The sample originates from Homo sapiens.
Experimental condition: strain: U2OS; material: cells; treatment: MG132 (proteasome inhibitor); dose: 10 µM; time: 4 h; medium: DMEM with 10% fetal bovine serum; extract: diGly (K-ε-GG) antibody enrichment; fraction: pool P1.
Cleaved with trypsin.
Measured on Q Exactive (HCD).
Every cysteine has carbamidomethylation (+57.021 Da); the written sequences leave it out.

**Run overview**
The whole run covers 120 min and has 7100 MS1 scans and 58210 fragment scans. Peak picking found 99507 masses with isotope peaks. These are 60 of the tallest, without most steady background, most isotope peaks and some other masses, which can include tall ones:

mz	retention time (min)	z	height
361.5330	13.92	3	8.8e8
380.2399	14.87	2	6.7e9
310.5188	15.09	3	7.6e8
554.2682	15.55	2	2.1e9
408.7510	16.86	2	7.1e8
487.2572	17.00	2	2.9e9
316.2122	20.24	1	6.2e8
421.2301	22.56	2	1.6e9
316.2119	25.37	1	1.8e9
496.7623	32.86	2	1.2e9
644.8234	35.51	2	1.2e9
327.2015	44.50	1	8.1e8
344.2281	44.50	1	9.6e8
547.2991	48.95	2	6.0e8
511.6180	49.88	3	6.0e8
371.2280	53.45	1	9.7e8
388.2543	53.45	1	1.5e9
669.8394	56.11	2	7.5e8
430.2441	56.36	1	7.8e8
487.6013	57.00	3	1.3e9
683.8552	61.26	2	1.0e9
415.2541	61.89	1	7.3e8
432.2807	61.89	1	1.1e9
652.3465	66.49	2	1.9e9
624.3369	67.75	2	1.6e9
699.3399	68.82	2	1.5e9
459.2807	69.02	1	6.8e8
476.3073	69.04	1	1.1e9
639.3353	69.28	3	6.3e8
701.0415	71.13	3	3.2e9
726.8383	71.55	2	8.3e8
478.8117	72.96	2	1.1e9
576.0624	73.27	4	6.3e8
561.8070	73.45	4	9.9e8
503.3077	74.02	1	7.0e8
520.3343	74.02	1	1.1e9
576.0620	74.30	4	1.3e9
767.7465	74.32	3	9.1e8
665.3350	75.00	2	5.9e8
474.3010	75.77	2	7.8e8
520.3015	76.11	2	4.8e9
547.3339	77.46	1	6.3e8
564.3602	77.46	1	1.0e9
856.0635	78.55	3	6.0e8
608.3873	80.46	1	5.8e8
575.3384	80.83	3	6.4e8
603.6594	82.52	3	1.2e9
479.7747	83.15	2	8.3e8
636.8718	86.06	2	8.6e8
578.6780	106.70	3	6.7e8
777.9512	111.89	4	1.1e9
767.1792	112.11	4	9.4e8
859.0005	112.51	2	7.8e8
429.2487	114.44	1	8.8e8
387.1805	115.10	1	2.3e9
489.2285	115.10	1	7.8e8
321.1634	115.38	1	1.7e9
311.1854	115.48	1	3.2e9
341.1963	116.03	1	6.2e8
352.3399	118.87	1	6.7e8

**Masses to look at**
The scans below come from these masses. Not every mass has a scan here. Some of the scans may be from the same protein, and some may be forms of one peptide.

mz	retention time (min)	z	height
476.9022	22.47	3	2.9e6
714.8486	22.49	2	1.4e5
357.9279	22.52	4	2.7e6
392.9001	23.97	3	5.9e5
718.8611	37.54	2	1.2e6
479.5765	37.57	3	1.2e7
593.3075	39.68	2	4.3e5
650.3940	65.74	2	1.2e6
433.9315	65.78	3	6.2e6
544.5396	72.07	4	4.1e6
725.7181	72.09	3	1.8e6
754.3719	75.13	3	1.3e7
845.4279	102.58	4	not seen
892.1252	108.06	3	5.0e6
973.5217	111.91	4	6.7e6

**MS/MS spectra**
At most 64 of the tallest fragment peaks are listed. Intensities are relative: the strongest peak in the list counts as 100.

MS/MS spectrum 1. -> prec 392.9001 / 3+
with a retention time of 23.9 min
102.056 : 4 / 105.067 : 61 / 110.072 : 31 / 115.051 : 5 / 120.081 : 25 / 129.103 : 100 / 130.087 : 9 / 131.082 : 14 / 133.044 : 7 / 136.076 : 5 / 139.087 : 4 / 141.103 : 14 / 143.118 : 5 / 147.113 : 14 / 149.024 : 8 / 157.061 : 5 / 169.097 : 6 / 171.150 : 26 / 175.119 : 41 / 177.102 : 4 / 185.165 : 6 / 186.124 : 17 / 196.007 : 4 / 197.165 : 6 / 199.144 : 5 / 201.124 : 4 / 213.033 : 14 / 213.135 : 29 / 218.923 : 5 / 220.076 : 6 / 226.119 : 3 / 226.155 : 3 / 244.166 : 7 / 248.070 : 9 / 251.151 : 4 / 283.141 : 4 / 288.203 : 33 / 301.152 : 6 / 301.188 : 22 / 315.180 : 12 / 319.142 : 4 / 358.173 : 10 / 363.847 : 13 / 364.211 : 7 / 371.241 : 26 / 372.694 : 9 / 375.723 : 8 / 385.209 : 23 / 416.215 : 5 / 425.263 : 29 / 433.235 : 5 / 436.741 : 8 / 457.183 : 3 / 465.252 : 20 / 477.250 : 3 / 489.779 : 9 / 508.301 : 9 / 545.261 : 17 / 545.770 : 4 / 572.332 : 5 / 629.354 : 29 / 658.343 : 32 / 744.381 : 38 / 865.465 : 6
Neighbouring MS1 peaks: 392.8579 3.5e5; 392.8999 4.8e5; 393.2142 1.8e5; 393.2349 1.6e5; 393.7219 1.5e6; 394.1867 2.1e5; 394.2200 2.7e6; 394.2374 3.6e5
ID: VVIDK[+114.0429]HPVR
ID confidence: near certain
Labelled peaks: 175.119 = y1 +R, 371.241 = y3 +PV, 186.124 = y3(2+), 508.301 = y4 +H, 375.723 = y5(2+) +K[+114.0429], 865.465 = y6 +D, 433.235 = y6(2+), 489.779 = y7(2+) +I, 199.144 = b2 +VV, 171.150 = a2, 110.072 = imm(H)
Apparently also in the isolation window: SCGKDGFHIR/3 at m/z 392.86, with 248.070 = b2, 288.203 = y2, 425.263 = y3, 572.332 = y4, 629.354 = y5, 744.381 = y6

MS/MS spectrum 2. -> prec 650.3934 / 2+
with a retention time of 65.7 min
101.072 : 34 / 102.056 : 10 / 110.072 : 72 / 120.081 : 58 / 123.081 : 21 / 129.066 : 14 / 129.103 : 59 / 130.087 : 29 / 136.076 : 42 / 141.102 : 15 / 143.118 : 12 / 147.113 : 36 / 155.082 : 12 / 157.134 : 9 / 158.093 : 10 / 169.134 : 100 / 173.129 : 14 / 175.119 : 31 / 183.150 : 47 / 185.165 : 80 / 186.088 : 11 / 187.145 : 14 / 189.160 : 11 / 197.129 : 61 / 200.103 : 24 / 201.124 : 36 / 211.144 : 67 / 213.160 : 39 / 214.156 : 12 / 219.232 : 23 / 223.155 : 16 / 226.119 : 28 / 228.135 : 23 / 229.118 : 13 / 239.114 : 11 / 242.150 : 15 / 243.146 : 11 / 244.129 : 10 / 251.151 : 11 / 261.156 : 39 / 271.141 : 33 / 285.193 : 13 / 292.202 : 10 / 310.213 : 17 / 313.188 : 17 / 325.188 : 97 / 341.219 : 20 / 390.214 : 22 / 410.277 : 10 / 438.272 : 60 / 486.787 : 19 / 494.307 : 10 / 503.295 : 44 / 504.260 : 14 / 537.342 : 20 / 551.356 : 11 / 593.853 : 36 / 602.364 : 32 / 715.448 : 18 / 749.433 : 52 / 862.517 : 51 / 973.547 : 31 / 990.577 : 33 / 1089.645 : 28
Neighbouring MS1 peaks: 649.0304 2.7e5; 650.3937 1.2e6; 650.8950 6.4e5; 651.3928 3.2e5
ID: IPVQLVFK[+114.0429]NK
ID confidence: near certain
Labelled peaks: 147.113 = y1 +K, 261.156 = y2 +N, 503.295 = y3 +K[+114.0429], 749.433 = y5 +VF, 862.517 = y6 +L, 990.577 = y7 +Q, 1089.645 = y8 +V, 593.853 = y9(2+) +P, 211.144 = b2 +IP, 310.213 = b3 +V, 438.272 = b4 +Q, 551.356 = b5 +L, 129.103 = y1-H2O, 130.087 = y1-NH3, 243.146 = y2-H2O, 244.129 = y2-NH3, 973.547 = y7-NH3, 292.202 = b3-H2O, 183.150 = a2, 410.277 = a4, 325.188 = internal PVQ, 341.219 = internal VQL, 504.260 = internal FK[+114.0429]N, 537.342 = internal PVQLV, 602.364 = internal LVFK[+114.0429], 101.072 = imm(Q), 120.081 = imm(F)

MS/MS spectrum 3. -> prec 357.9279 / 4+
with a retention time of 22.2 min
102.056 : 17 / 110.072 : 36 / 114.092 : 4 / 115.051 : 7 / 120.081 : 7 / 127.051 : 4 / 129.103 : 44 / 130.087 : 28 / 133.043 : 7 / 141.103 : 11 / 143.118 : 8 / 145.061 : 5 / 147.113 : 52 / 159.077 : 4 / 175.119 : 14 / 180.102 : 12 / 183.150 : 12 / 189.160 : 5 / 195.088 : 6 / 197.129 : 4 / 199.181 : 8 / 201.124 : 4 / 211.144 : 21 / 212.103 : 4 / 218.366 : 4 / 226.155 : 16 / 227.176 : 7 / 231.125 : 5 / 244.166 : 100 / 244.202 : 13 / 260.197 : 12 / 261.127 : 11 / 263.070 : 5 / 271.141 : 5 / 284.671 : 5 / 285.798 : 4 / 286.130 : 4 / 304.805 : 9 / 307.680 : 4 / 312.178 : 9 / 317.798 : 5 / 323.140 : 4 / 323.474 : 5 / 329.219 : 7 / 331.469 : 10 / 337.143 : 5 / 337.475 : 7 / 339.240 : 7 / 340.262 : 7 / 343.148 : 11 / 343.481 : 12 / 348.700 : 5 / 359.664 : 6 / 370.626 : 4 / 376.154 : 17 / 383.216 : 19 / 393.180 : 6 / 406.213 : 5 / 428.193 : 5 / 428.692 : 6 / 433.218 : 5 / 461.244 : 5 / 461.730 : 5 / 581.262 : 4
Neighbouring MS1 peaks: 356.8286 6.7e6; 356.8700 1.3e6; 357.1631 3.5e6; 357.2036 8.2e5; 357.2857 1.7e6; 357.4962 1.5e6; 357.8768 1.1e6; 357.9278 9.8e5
ID: LM[+15.9949]DIEDAK[+114.0429]AHR
ID confidence: near certain
Labelled peaks: 175.119 = y1 +R, 312.178 = y2 +H, 383.216 = y3 +A, 348.700 = y5(2+) +AK[+114.0429], 406.213 = y6(2+) +D, 271.141 = y6(3+), 261.127 = b2 +LM[+15.9949], 376.154 = b3 +D, 461.730 = y7-H2O(2+), 197.129 = b2-CH4SO, 102.056 = imm(E), 110.072 = imm(H)

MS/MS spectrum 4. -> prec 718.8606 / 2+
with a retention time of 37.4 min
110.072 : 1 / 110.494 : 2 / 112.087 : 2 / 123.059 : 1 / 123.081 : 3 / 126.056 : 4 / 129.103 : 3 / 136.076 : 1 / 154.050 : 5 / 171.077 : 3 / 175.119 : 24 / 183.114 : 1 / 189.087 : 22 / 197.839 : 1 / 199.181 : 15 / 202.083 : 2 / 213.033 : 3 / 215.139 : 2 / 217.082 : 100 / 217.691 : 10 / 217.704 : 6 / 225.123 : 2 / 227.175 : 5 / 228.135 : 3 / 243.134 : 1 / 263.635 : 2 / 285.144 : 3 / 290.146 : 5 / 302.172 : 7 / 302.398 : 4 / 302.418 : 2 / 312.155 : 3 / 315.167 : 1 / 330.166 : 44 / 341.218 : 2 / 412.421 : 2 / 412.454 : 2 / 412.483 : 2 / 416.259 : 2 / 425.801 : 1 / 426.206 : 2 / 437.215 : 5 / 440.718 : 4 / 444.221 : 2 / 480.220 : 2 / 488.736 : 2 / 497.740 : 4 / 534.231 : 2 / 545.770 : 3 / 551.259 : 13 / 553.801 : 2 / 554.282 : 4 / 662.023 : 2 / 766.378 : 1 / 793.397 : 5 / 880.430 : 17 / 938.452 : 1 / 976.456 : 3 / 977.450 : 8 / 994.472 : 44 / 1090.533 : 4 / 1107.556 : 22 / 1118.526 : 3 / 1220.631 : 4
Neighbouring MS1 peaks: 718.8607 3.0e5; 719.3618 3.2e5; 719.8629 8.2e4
ID: SEIINSK[+114.0429]NFDR
ID confidence: near certain
Labelled peaks: 175.119 = y1 +R, 290.146 = y2 +D, 437.215 = y3 +F, 551.259 = y4 +N, 793.397 = y5 +K[+114.0429], 880.430 = y6 +S, 440.718 = y6(2+), 994.472 = y7 +N, 497.740 = y7(2+), 1107.556 = y8 +I, 554.282 = y8(2+), 1220.631 = y9 +I, 217.082 = b2 +SE, 330.166 = b3 +I, 534.231 = y4-NH3, 976.456 = y7-H2O, 977.450 = y7-NH3, 488.736 = y7-H2O(2+), 1090.533 = y8-NH3, 545.770 = y8-NH3(2+), 312.155 = b3-H2O, 189.087 = a2, 302.172 = a3, 199.181 = internal II-CO, 202.083 = internal NS, 215.139 = internal EI-CO, 225.123 = internal EI-H2O, 227.175 = internal II, 228.135 = internal IN, 243.134 = internal EI, 315.167 = internal INS, 341.218 = internal IIN, 444.221 = internal NSK[+114.0429], 112.087 = imm(R-NH3)

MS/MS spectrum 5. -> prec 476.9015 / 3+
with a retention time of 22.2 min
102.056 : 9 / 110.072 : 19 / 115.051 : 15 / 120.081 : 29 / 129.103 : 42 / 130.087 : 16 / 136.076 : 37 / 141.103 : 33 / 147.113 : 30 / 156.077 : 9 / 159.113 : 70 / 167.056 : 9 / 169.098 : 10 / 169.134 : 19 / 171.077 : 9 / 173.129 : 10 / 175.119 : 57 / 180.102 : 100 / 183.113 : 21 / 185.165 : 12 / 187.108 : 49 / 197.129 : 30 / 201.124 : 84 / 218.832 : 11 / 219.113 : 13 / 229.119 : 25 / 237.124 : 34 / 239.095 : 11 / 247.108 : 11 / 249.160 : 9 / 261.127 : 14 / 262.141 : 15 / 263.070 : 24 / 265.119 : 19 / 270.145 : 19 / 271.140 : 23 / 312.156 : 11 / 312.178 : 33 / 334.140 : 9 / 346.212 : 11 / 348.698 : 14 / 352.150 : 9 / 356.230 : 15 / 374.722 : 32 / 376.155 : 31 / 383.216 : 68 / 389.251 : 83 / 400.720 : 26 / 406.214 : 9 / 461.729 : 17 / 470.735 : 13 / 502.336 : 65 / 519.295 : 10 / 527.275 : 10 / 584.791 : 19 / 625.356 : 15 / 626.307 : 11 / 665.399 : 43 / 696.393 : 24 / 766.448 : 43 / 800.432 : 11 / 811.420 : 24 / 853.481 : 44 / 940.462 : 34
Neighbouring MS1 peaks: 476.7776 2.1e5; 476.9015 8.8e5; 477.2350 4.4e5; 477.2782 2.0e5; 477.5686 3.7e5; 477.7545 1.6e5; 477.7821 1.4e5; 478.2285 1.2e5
Same neutral mass as scan 3, in a different charge state and at about the same time. Shared peaks include that scan's b2, b3, y1, y2, y3, y5(2+) and y6(2+).
ID: LM[+15.9949]DIEDAK[+114.0429]AHR
ID confidence: near certain
Labelled peaks: 175.119 = y1 +R, 312.178 = y2 +H, 383.216 = y3 +A, 625.356 = y4 +K[+114.0429], 696.393 = y5 +A, 348.698 = y5(2+), 811.420 = y6 +D, 406.214 = y6(2+), 940.462 = y7 +E, 470.735 = y7(2+), 527.275 = y8(2+) +I, 584.791 = y9(2+) +D, 261.127 = b2 +LM[+15.9949], 376.155 = b3 +D, 461.729 = y7-H2O(2+), 197.129 = b2-CH4SO, 312.156 = b3-CH4SO, 102.056 = imm(E), 110.072 = imm(H)

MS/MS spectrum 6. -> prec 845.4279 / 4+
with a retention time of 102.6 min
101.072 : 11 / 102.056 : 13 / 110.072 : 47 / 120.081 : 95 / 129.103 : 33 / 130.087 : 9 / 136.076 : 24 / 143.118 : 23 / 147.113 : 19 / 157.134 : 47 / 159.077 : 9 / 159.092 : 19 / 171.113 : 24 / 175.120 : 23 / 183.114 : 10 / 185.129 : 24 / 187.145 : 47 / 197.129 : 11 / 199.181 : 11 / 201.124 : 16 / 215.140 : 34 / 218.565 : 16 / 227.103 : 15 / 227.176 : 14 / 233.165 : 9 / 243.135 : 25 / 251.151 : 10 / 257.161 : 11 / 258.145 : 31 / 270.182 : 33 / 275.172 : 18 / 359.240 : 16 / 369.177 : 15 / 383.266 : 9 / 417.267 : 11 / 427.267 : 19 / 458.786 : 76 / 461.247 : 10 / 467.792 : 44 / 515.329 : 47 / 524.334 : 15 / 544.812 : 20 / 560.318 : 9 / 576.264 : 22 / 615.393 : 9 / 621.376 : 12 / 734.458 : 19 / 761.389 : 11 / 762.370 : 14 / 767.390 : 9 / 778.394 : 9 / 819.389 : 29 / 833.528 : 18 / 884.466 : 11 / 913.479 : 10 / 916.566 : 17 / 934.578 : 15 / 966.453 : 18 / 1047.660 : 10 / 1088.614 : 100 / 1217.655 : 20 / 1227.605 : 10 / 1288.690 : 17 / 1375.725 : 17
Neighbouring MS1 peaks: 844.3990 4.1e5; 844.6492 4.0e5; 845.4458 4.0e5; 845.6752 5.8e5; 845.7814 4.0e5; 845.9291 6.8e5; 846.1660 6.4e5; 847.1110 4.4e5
ID: AIFTGHSAVVEDVAWHLLHESLFGSVADDQK
ID confidence: very likely
Labelled peaks: 147.113 = y1 +K, 275.172 = y2 +Q, 576.264 = y5 +ADD, 762.370 = y7 +SV, 819.389 = y8 +G, 966.453 = y9 +F, 185.129 = b2 +AI, 884.466 = b9, 1227.605 = b12 +VED, 767.390 = b21(3+), 129.103 = y1-H2O, 130.087 = y1-NH3, 257.161 = y2-H2O, 258.145 = y2-NH3, 157.134 = a2, 270.182 = internal AVV, 101.072 = imm(Q), 102.056 = imm(E), 110.072 = imm(H), 120.081 = imm(F), 159.092 = imm(W)

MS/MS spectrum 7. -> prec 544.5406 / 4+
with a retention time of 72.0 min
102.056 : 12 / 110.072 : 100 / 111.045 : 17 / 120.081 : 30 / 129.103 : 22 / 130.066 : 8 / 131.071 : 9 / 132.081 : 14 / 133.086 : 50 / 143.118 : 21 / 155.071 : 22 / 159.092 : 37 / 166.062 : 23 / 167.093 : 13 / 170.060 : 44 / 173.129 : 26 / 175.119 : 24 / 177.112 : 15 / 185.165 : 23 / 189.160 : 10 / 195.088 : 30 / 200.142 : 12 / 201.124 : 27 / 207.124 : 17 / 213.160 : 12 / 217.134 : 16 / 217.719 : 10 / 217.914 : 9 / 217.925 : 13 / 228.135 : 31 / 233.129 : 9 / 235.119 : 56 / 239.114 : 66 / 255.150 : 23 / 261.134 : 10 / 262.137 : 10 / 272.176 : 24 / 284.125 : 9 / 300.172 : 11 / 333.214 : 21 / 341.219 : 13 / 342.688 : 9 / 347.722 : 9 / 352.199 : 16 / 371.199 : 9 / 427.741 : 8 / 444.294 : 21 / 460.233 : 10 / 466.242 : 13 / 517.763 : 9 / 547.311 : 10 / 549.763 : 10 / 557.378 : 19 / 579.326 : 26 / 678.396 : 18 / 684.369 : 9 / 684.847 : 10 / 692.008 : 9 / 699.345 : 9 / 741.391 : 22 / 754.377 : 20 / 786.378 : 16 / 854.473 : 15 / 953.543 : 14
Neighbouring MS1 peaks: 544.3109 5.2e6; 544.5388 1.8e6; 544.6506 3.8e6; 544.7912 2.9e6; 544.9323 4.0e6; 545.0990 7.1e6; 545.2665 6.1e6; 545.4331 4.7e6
ID: WLVLGTHTSDEQNHLVVAR
ID confidence: very likely
Labelled peaks: 175.119 = y1 +R, 444.294 = y4 +VVA, 557.378 = y5 +L, 347.722 = y6(2+) +H, 684.847 = y12(2+), 300.172 = b2 +WL, 272.176 = a2, 102.056 = imm(E), 110.072 = imm(H), 159.092 = imm(W)

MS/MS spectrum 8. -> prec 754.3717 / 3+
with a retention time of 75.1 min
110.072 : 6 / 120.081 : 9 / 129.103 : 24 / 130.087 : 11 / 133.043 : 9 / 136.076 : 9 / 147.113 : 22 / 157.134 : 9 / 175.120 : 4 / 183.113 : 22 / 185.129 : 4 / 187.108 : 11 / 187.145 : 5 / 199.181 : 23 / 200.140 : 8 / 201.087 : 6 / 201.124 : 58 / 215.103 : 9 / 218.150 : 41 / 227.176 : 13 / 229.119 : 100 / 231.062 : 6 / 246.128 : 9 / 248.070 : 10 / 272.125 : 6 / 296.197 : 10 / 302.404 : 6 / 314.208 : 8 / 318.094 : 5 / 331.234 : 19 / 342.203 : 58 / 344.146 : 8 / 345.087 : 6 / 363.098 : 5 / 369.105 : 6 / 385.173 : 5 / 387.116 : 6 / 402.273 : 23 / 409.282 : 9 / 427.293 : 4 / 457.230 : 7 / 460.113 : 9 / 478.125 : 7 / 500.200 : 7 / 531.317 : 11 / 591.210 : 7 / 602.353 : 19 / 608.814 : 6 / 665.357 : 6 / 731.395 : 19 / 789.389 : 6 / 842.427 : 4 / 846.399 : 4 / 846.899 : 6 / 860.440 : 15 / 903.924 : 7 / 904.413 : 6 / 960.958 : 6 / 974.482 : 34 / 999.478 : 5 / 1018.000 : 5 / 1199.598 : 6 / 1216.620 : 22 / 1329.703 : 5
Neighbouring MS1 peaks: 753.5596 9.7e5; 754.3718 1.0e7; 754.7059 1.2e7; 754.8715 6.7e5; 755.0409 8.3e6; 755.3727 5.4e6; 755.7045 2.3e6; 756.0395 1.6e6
ID: IDLLDDSCIK[+114.0429]NEEAEALAK
ID confidence: near certain
Labelled peaks: 147.113 = y1 +K, 218.150 = y2 +A, 331.234 = y3 +L, 402.273 = y4 +A, 531.317 = y5 +E, 602.353 = y6 +A, 731.395 = y7 +E, 860.440 = y8 +E, 974.482 = y9 +N, 1216.620 = y10 +K[+114.0429], 608.814 = y10(2+), 1329.703 = y11 +I, 665.357 = y11(2+), 846.399 = y14(2+) +DSC, 229.119 = b2 +ID, 342.203 = b3 +L, 129.103 = y1-H2O, 130.087 = y1-NH3, 200.140 = y2-H2O, 842.427 = y8-H2O, 1199.598 = y10-NH3, 201.124 = a2, 314.208 = a3, 157.134 = internal AL-CO, 185.129 = internal AL, 199.181 = internal LL-CO, 201.087 = internal EA, 227.176 = internal LL, 231.062 = internal DD, 248.070 = internal SC, 272.125 = internal AEA, 318.094 = internal DDS, 344.146 = internal LDD, 345.087 = internal DSC-H2O, 363.098 = internal DSC, 457.230 = internal DLLD, 478.125 = internal DDSC, 133.043 = imm(C(cam)), 846.899 = y14(2+) isotope

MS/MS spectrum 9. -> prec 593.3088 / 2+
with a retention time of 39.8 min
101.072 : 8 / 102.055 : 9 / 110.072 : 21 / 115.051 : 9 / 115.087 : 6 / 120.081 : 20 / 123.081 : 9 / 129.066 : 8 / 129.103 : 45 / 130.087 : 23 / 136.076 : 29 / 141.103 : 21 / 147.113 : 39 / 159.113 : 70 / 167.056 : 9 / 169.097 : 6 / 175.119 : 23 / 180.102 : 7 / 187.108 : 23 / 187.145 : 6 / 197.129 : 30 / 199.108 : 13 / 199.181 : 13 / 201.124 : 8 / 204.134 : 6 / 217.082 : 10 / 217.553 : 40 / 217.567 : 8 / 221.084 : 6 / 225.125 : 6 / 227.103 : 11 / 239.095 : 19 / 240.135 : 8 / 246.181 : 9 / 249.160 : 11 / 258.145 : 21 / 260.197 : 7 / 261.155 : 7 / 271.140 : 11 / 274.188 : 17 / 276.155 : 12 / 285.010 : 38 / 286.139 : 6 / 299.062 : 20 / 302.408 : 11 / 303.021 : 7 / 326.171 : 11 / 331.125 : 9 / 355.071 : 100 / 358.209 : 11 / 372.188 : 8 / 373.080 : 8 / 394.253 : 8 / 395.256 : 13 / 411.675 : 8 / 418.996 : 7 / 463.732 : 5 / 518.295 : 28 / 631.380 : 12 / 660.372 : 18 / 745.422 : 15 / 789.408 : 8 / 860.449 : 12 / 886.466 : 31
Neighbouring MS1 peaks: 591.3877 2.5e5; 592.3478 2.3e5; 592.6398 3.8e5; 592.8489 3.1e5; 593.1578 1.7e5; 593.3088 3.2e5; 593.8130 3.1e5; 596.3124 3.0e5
ID: [-17.0265]-QLTDNLK[+114.0429]EK
ID confidence: near certain
Labelled peaks: 147.113 = y1 +K, 276.155 = y2 +E, 518.295 = y3 +K[+114.0429], 631.380 = y4 +L, 745.422 = y5 +N, 860.449 = y6 +D, 225.125 = b2 +[-17.0265]-QL, 326.171 = b3 +T, 129.103 = y1-H2O, 130.087 = y1-NH3, 258.145 = y2-H2O, 197.129 = a2, 101.072 = imm(Q), 102.055 = imm(E)

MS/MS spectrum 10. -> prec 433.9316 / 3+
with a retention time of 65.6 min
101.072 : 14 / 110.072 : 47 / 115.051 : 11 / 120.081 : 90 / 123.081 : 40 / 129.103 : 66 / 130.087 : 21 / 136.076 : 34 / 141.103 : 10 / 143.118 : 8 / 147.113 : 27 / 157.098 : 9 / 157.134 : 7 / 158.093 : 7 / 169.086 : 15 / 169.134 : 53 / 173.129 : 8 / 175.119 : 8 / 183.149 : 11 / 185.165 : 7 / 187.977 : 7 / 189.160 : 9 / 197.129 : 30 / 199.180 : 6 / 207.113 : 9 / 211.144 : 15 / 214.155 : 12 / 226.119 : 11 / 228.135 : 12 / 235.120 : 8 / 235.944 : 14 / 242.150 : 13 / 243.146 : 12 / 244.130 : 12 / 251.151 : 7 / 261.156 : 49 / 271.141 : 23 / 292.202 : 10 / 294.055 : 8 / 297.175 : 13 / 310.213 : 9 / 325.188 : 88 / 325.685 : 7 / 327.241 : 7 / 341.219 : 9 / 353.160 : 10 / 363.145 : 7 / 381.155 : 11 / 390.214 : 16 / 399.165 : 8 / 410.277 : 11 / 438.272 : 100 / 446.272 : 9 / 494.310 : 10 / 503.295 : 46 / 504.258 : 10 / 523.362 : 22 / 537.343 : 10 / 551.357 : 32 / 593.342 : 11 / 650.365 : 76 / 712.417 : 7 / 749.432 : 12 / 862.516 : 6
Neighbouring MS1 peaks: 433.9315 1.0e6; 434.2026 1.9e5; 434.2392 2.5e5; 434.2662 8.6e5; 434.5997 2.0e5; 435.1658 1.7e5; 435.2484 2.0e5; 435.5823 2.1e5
Same neutral mass as scan 2, in a different charge state and at about the same time. The peaks in common include scan 2's b3, b4, b5, y1, y2, y3, y5 and y6.
ID: IPVQLVFK[+114.0429]NK
ID confidence: near certain
Labelled peaks: 147.113 = y1 +K, 261.156 = y2 +N, 503.295 = y3 +K[+114.0429], 650.365 = y4 +F, 325.685 = y4(2+), 749.432 = y5 +V, 862.516 = y6 +L, 211.144 = b2 +IP, 310.213 = b3 +V, 438.272 = b4 +Q, 551.357 = b5 +L, 129.103 = y1-H2O, 130.087 = y1-NH3, 243.146 = y2-H2O, 244.130 = y2-NH3, 292.202 = b3-H2O, 183.149 = a2, 410.277 = a4, 523.362 = a5, 325.188 = internal PVQ, 341.219 = internal VQL, 504.258 = internal FK[+114.0429]N, 537.343 = internal PVQLV, 101.072 = imm(Q), 120.081 = imm(F)

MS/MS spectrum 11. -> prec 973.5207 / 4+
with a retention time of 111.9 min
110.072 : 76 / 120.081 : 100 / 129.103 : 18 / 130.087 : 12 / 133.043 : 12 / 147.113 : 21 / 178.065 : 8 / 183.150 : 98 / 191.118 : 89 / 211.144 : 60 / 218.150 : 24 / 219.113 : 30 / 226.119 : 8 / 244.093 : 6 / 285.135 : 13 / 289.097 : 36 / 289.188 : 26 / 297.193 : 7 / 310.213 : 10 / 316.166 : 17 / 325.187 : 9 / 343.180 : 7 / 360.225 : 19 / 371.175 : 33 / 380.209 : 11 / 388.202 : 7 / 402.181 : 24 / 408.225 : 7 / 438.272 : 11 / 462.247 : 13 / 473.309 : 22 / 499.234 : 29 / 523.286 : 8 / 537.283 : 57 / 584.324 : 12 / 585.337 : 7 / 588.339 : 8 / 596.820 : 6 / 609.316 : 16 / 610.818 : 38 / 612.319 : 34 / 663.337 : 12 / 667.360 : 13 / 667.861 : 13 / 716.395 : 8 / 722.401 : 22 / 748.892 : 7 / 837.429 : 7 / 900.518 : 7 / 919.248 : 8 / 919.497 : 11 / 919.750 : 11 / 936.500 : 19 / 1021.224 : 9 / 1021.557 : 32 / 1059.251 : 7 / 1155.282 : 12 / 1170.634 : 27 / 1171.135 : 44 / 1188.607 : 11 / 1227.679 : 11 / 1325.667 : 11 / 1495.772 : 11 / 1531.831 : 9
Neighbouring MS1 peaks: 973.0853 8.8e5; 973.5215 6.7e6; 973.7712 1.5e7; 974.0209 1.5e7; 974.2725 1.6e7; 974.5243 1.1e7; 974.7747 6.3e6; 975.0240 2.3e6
ID: AFPLCQLPGAVHFLPLVQFFIGLHCQALQDLAAAK
ID confidence: very likely
Labelled peaks: 147.113 = y1 +K, 218.150 = y2 +A, 289.188 = y3 +A, 360.225 = y4 +A, 473.309 = y5 +L, 588.339 = y6 +D, 716.395 = y7 +Q, 900.518 = y9 +AL, 1188.607 = y11 +CQ, 1325.667 = y12 +H, 663.337 = y12(2+), 1495.772 = y14 +GL, 1170.634 = y21(2+), 1021.224 = y28(3+), 219.113 = b2 +AF, 316.166 = b3 +P, 129.103 = y1-H2O, 130.087 = y1-NH3, 191.118 = a2, 226.119 = internal PGA, 310.213 = internal PLV, 325.187 = internal PGAV, 371.175 = internal PLC, 402.181 = internal LCQ, 438.272 = internal PLVQ, 462.247 = internal PGAVH, 499.234 = internal PLCQ, 585.337 = internal PLVQF, 609.316 = internal PGAVHF, 612.319 = internal PLCQL, 110.072 = imm(H), 120.081 = imm(F), 133.043 = imm(C(cam)), 1171.135 = y21(2+) isotope

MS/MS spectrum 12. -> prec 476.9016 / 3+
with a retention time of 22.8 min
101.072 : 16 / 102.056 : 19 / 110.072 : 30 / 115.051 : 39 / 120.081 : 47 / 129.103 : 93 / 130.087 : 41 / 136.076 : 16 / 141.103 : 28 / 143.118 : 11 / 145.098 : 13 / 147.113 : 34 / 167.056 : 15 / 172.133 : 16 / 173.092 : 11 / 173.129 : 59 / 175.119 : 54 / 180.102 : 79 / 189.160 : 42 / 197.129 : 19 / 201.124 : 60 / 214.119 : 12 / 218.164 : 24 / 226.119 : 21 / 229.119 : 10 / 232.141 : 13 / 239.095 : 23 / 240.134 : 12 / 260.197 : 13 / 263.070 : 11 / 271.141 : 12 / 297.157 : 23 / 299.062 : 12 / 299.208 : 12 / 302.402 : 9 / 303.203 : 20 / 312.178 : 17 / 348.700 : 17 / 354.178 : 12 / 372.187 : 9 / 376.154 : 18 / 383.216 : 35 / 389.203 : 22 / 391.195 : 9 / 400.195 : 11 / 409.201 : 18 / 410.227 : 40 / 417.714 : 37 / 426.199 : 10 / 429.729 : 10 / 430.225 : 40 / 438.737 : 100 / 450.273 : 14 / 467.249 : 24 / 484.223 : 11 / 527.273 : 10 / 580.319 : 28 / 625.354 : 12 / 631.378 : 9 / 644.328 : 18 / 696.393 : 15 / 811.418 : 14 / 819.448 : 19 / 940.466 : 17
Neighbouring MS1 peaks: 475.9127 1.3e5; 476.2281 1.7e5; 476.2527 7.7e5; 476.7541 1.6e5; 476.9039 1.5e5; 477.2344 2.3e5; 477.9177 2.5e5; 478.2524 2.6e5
Same precursor as scan 5. The peaks in common include that scan's y2, y3, y4, y5, y5(2+), y6, y7 and y8(2+).
ID: LM[+15.9949]DIEDAK[+114.0429]AHR
ID confidence: near certain
Labelled peaks: 175.119 = y1 +R, 312.178 = y2 +H, 383.216 = y3 +A, 625.354 = y4 +K[+114.0429], 696.393 = y5 +A, 348.700 = y5(2+), 811.418 = y6 +D, 940.466 = y7 +E, 527.273 = y8(2+) +I, 376.154 = b3 +LM[+15.9949]D, 197.129 = b2-CH4SO, 102.056 = imm(E), 110.072 = imm(H)

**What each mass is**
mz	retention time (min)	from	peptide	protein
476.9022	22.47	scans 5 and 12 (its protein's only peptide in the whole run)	LM[+15.9949]DIEDAK[+114.0429]AHR	SLC9A8 (rests on one peptide)
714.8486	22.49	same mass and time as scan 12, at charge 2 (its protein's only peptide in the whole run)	LM[+15.9949]DIEDAK[+114.0429]AHR	SLC9A8 (rests on one peptide)
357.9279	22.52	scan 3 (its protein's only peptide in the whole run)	LM[+15.9949]DIEDAK[+114.0429]AHR	SLC9A8 (rests on one peptide)
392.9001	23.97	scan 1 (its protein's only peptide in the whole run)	VVIDK[+114.0429]HPVR	CTDNEP1 (rests on one peptide)
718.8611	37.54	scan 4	SEIINSK[+114.0429]NFDR	TMEM43
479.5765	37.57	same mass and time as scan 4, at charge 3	SEIINSK[+114.0429]NFDR	TMEM43
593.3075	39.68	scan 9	[-17.0265]-QLTDNLK[+114.0429]EK	CD109
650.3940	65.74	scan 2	IPVQLVFK[+114.0429]NK	CD109
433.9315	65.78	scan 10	IPVQLVFK[+114.0429]NK	CD109
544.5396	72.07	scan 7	WLVLGTHTSDEQNHLVVAR	RBBP7
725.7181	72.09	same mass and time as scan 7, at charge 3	WLVLGTHTSDEQNHLVVAR	RBBP7
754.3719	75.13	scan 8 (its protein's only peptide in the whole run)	IDLLDDSCIK[+114.0429]NEEAEALAK	RAB23 (rests on one peptide)
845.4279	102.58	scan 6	AIFTGHSAVVEDVAWHLLHESLFGSVADDQK	RBBP7
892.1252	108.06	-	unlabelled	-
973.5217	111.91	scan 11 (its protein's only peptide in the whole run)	AFPLCQLPGAVHFLPLVQFFIGLHCQALQDLAAAK	ATRIP (rests on one peptide)

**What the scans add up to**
- Scans 2, 9 and 10: 2 peptides of CD109 antigen (CD109, Q6YHK3). These scans cover residues 549-558 and 944-952 of its 1445 residues.
- Scans 6 and 7: 2 peptides of Histone-binding protein RBBP7 (RBBP7, Q16576). These scans cover residues 64-82 and 220-250 of its 425 residues.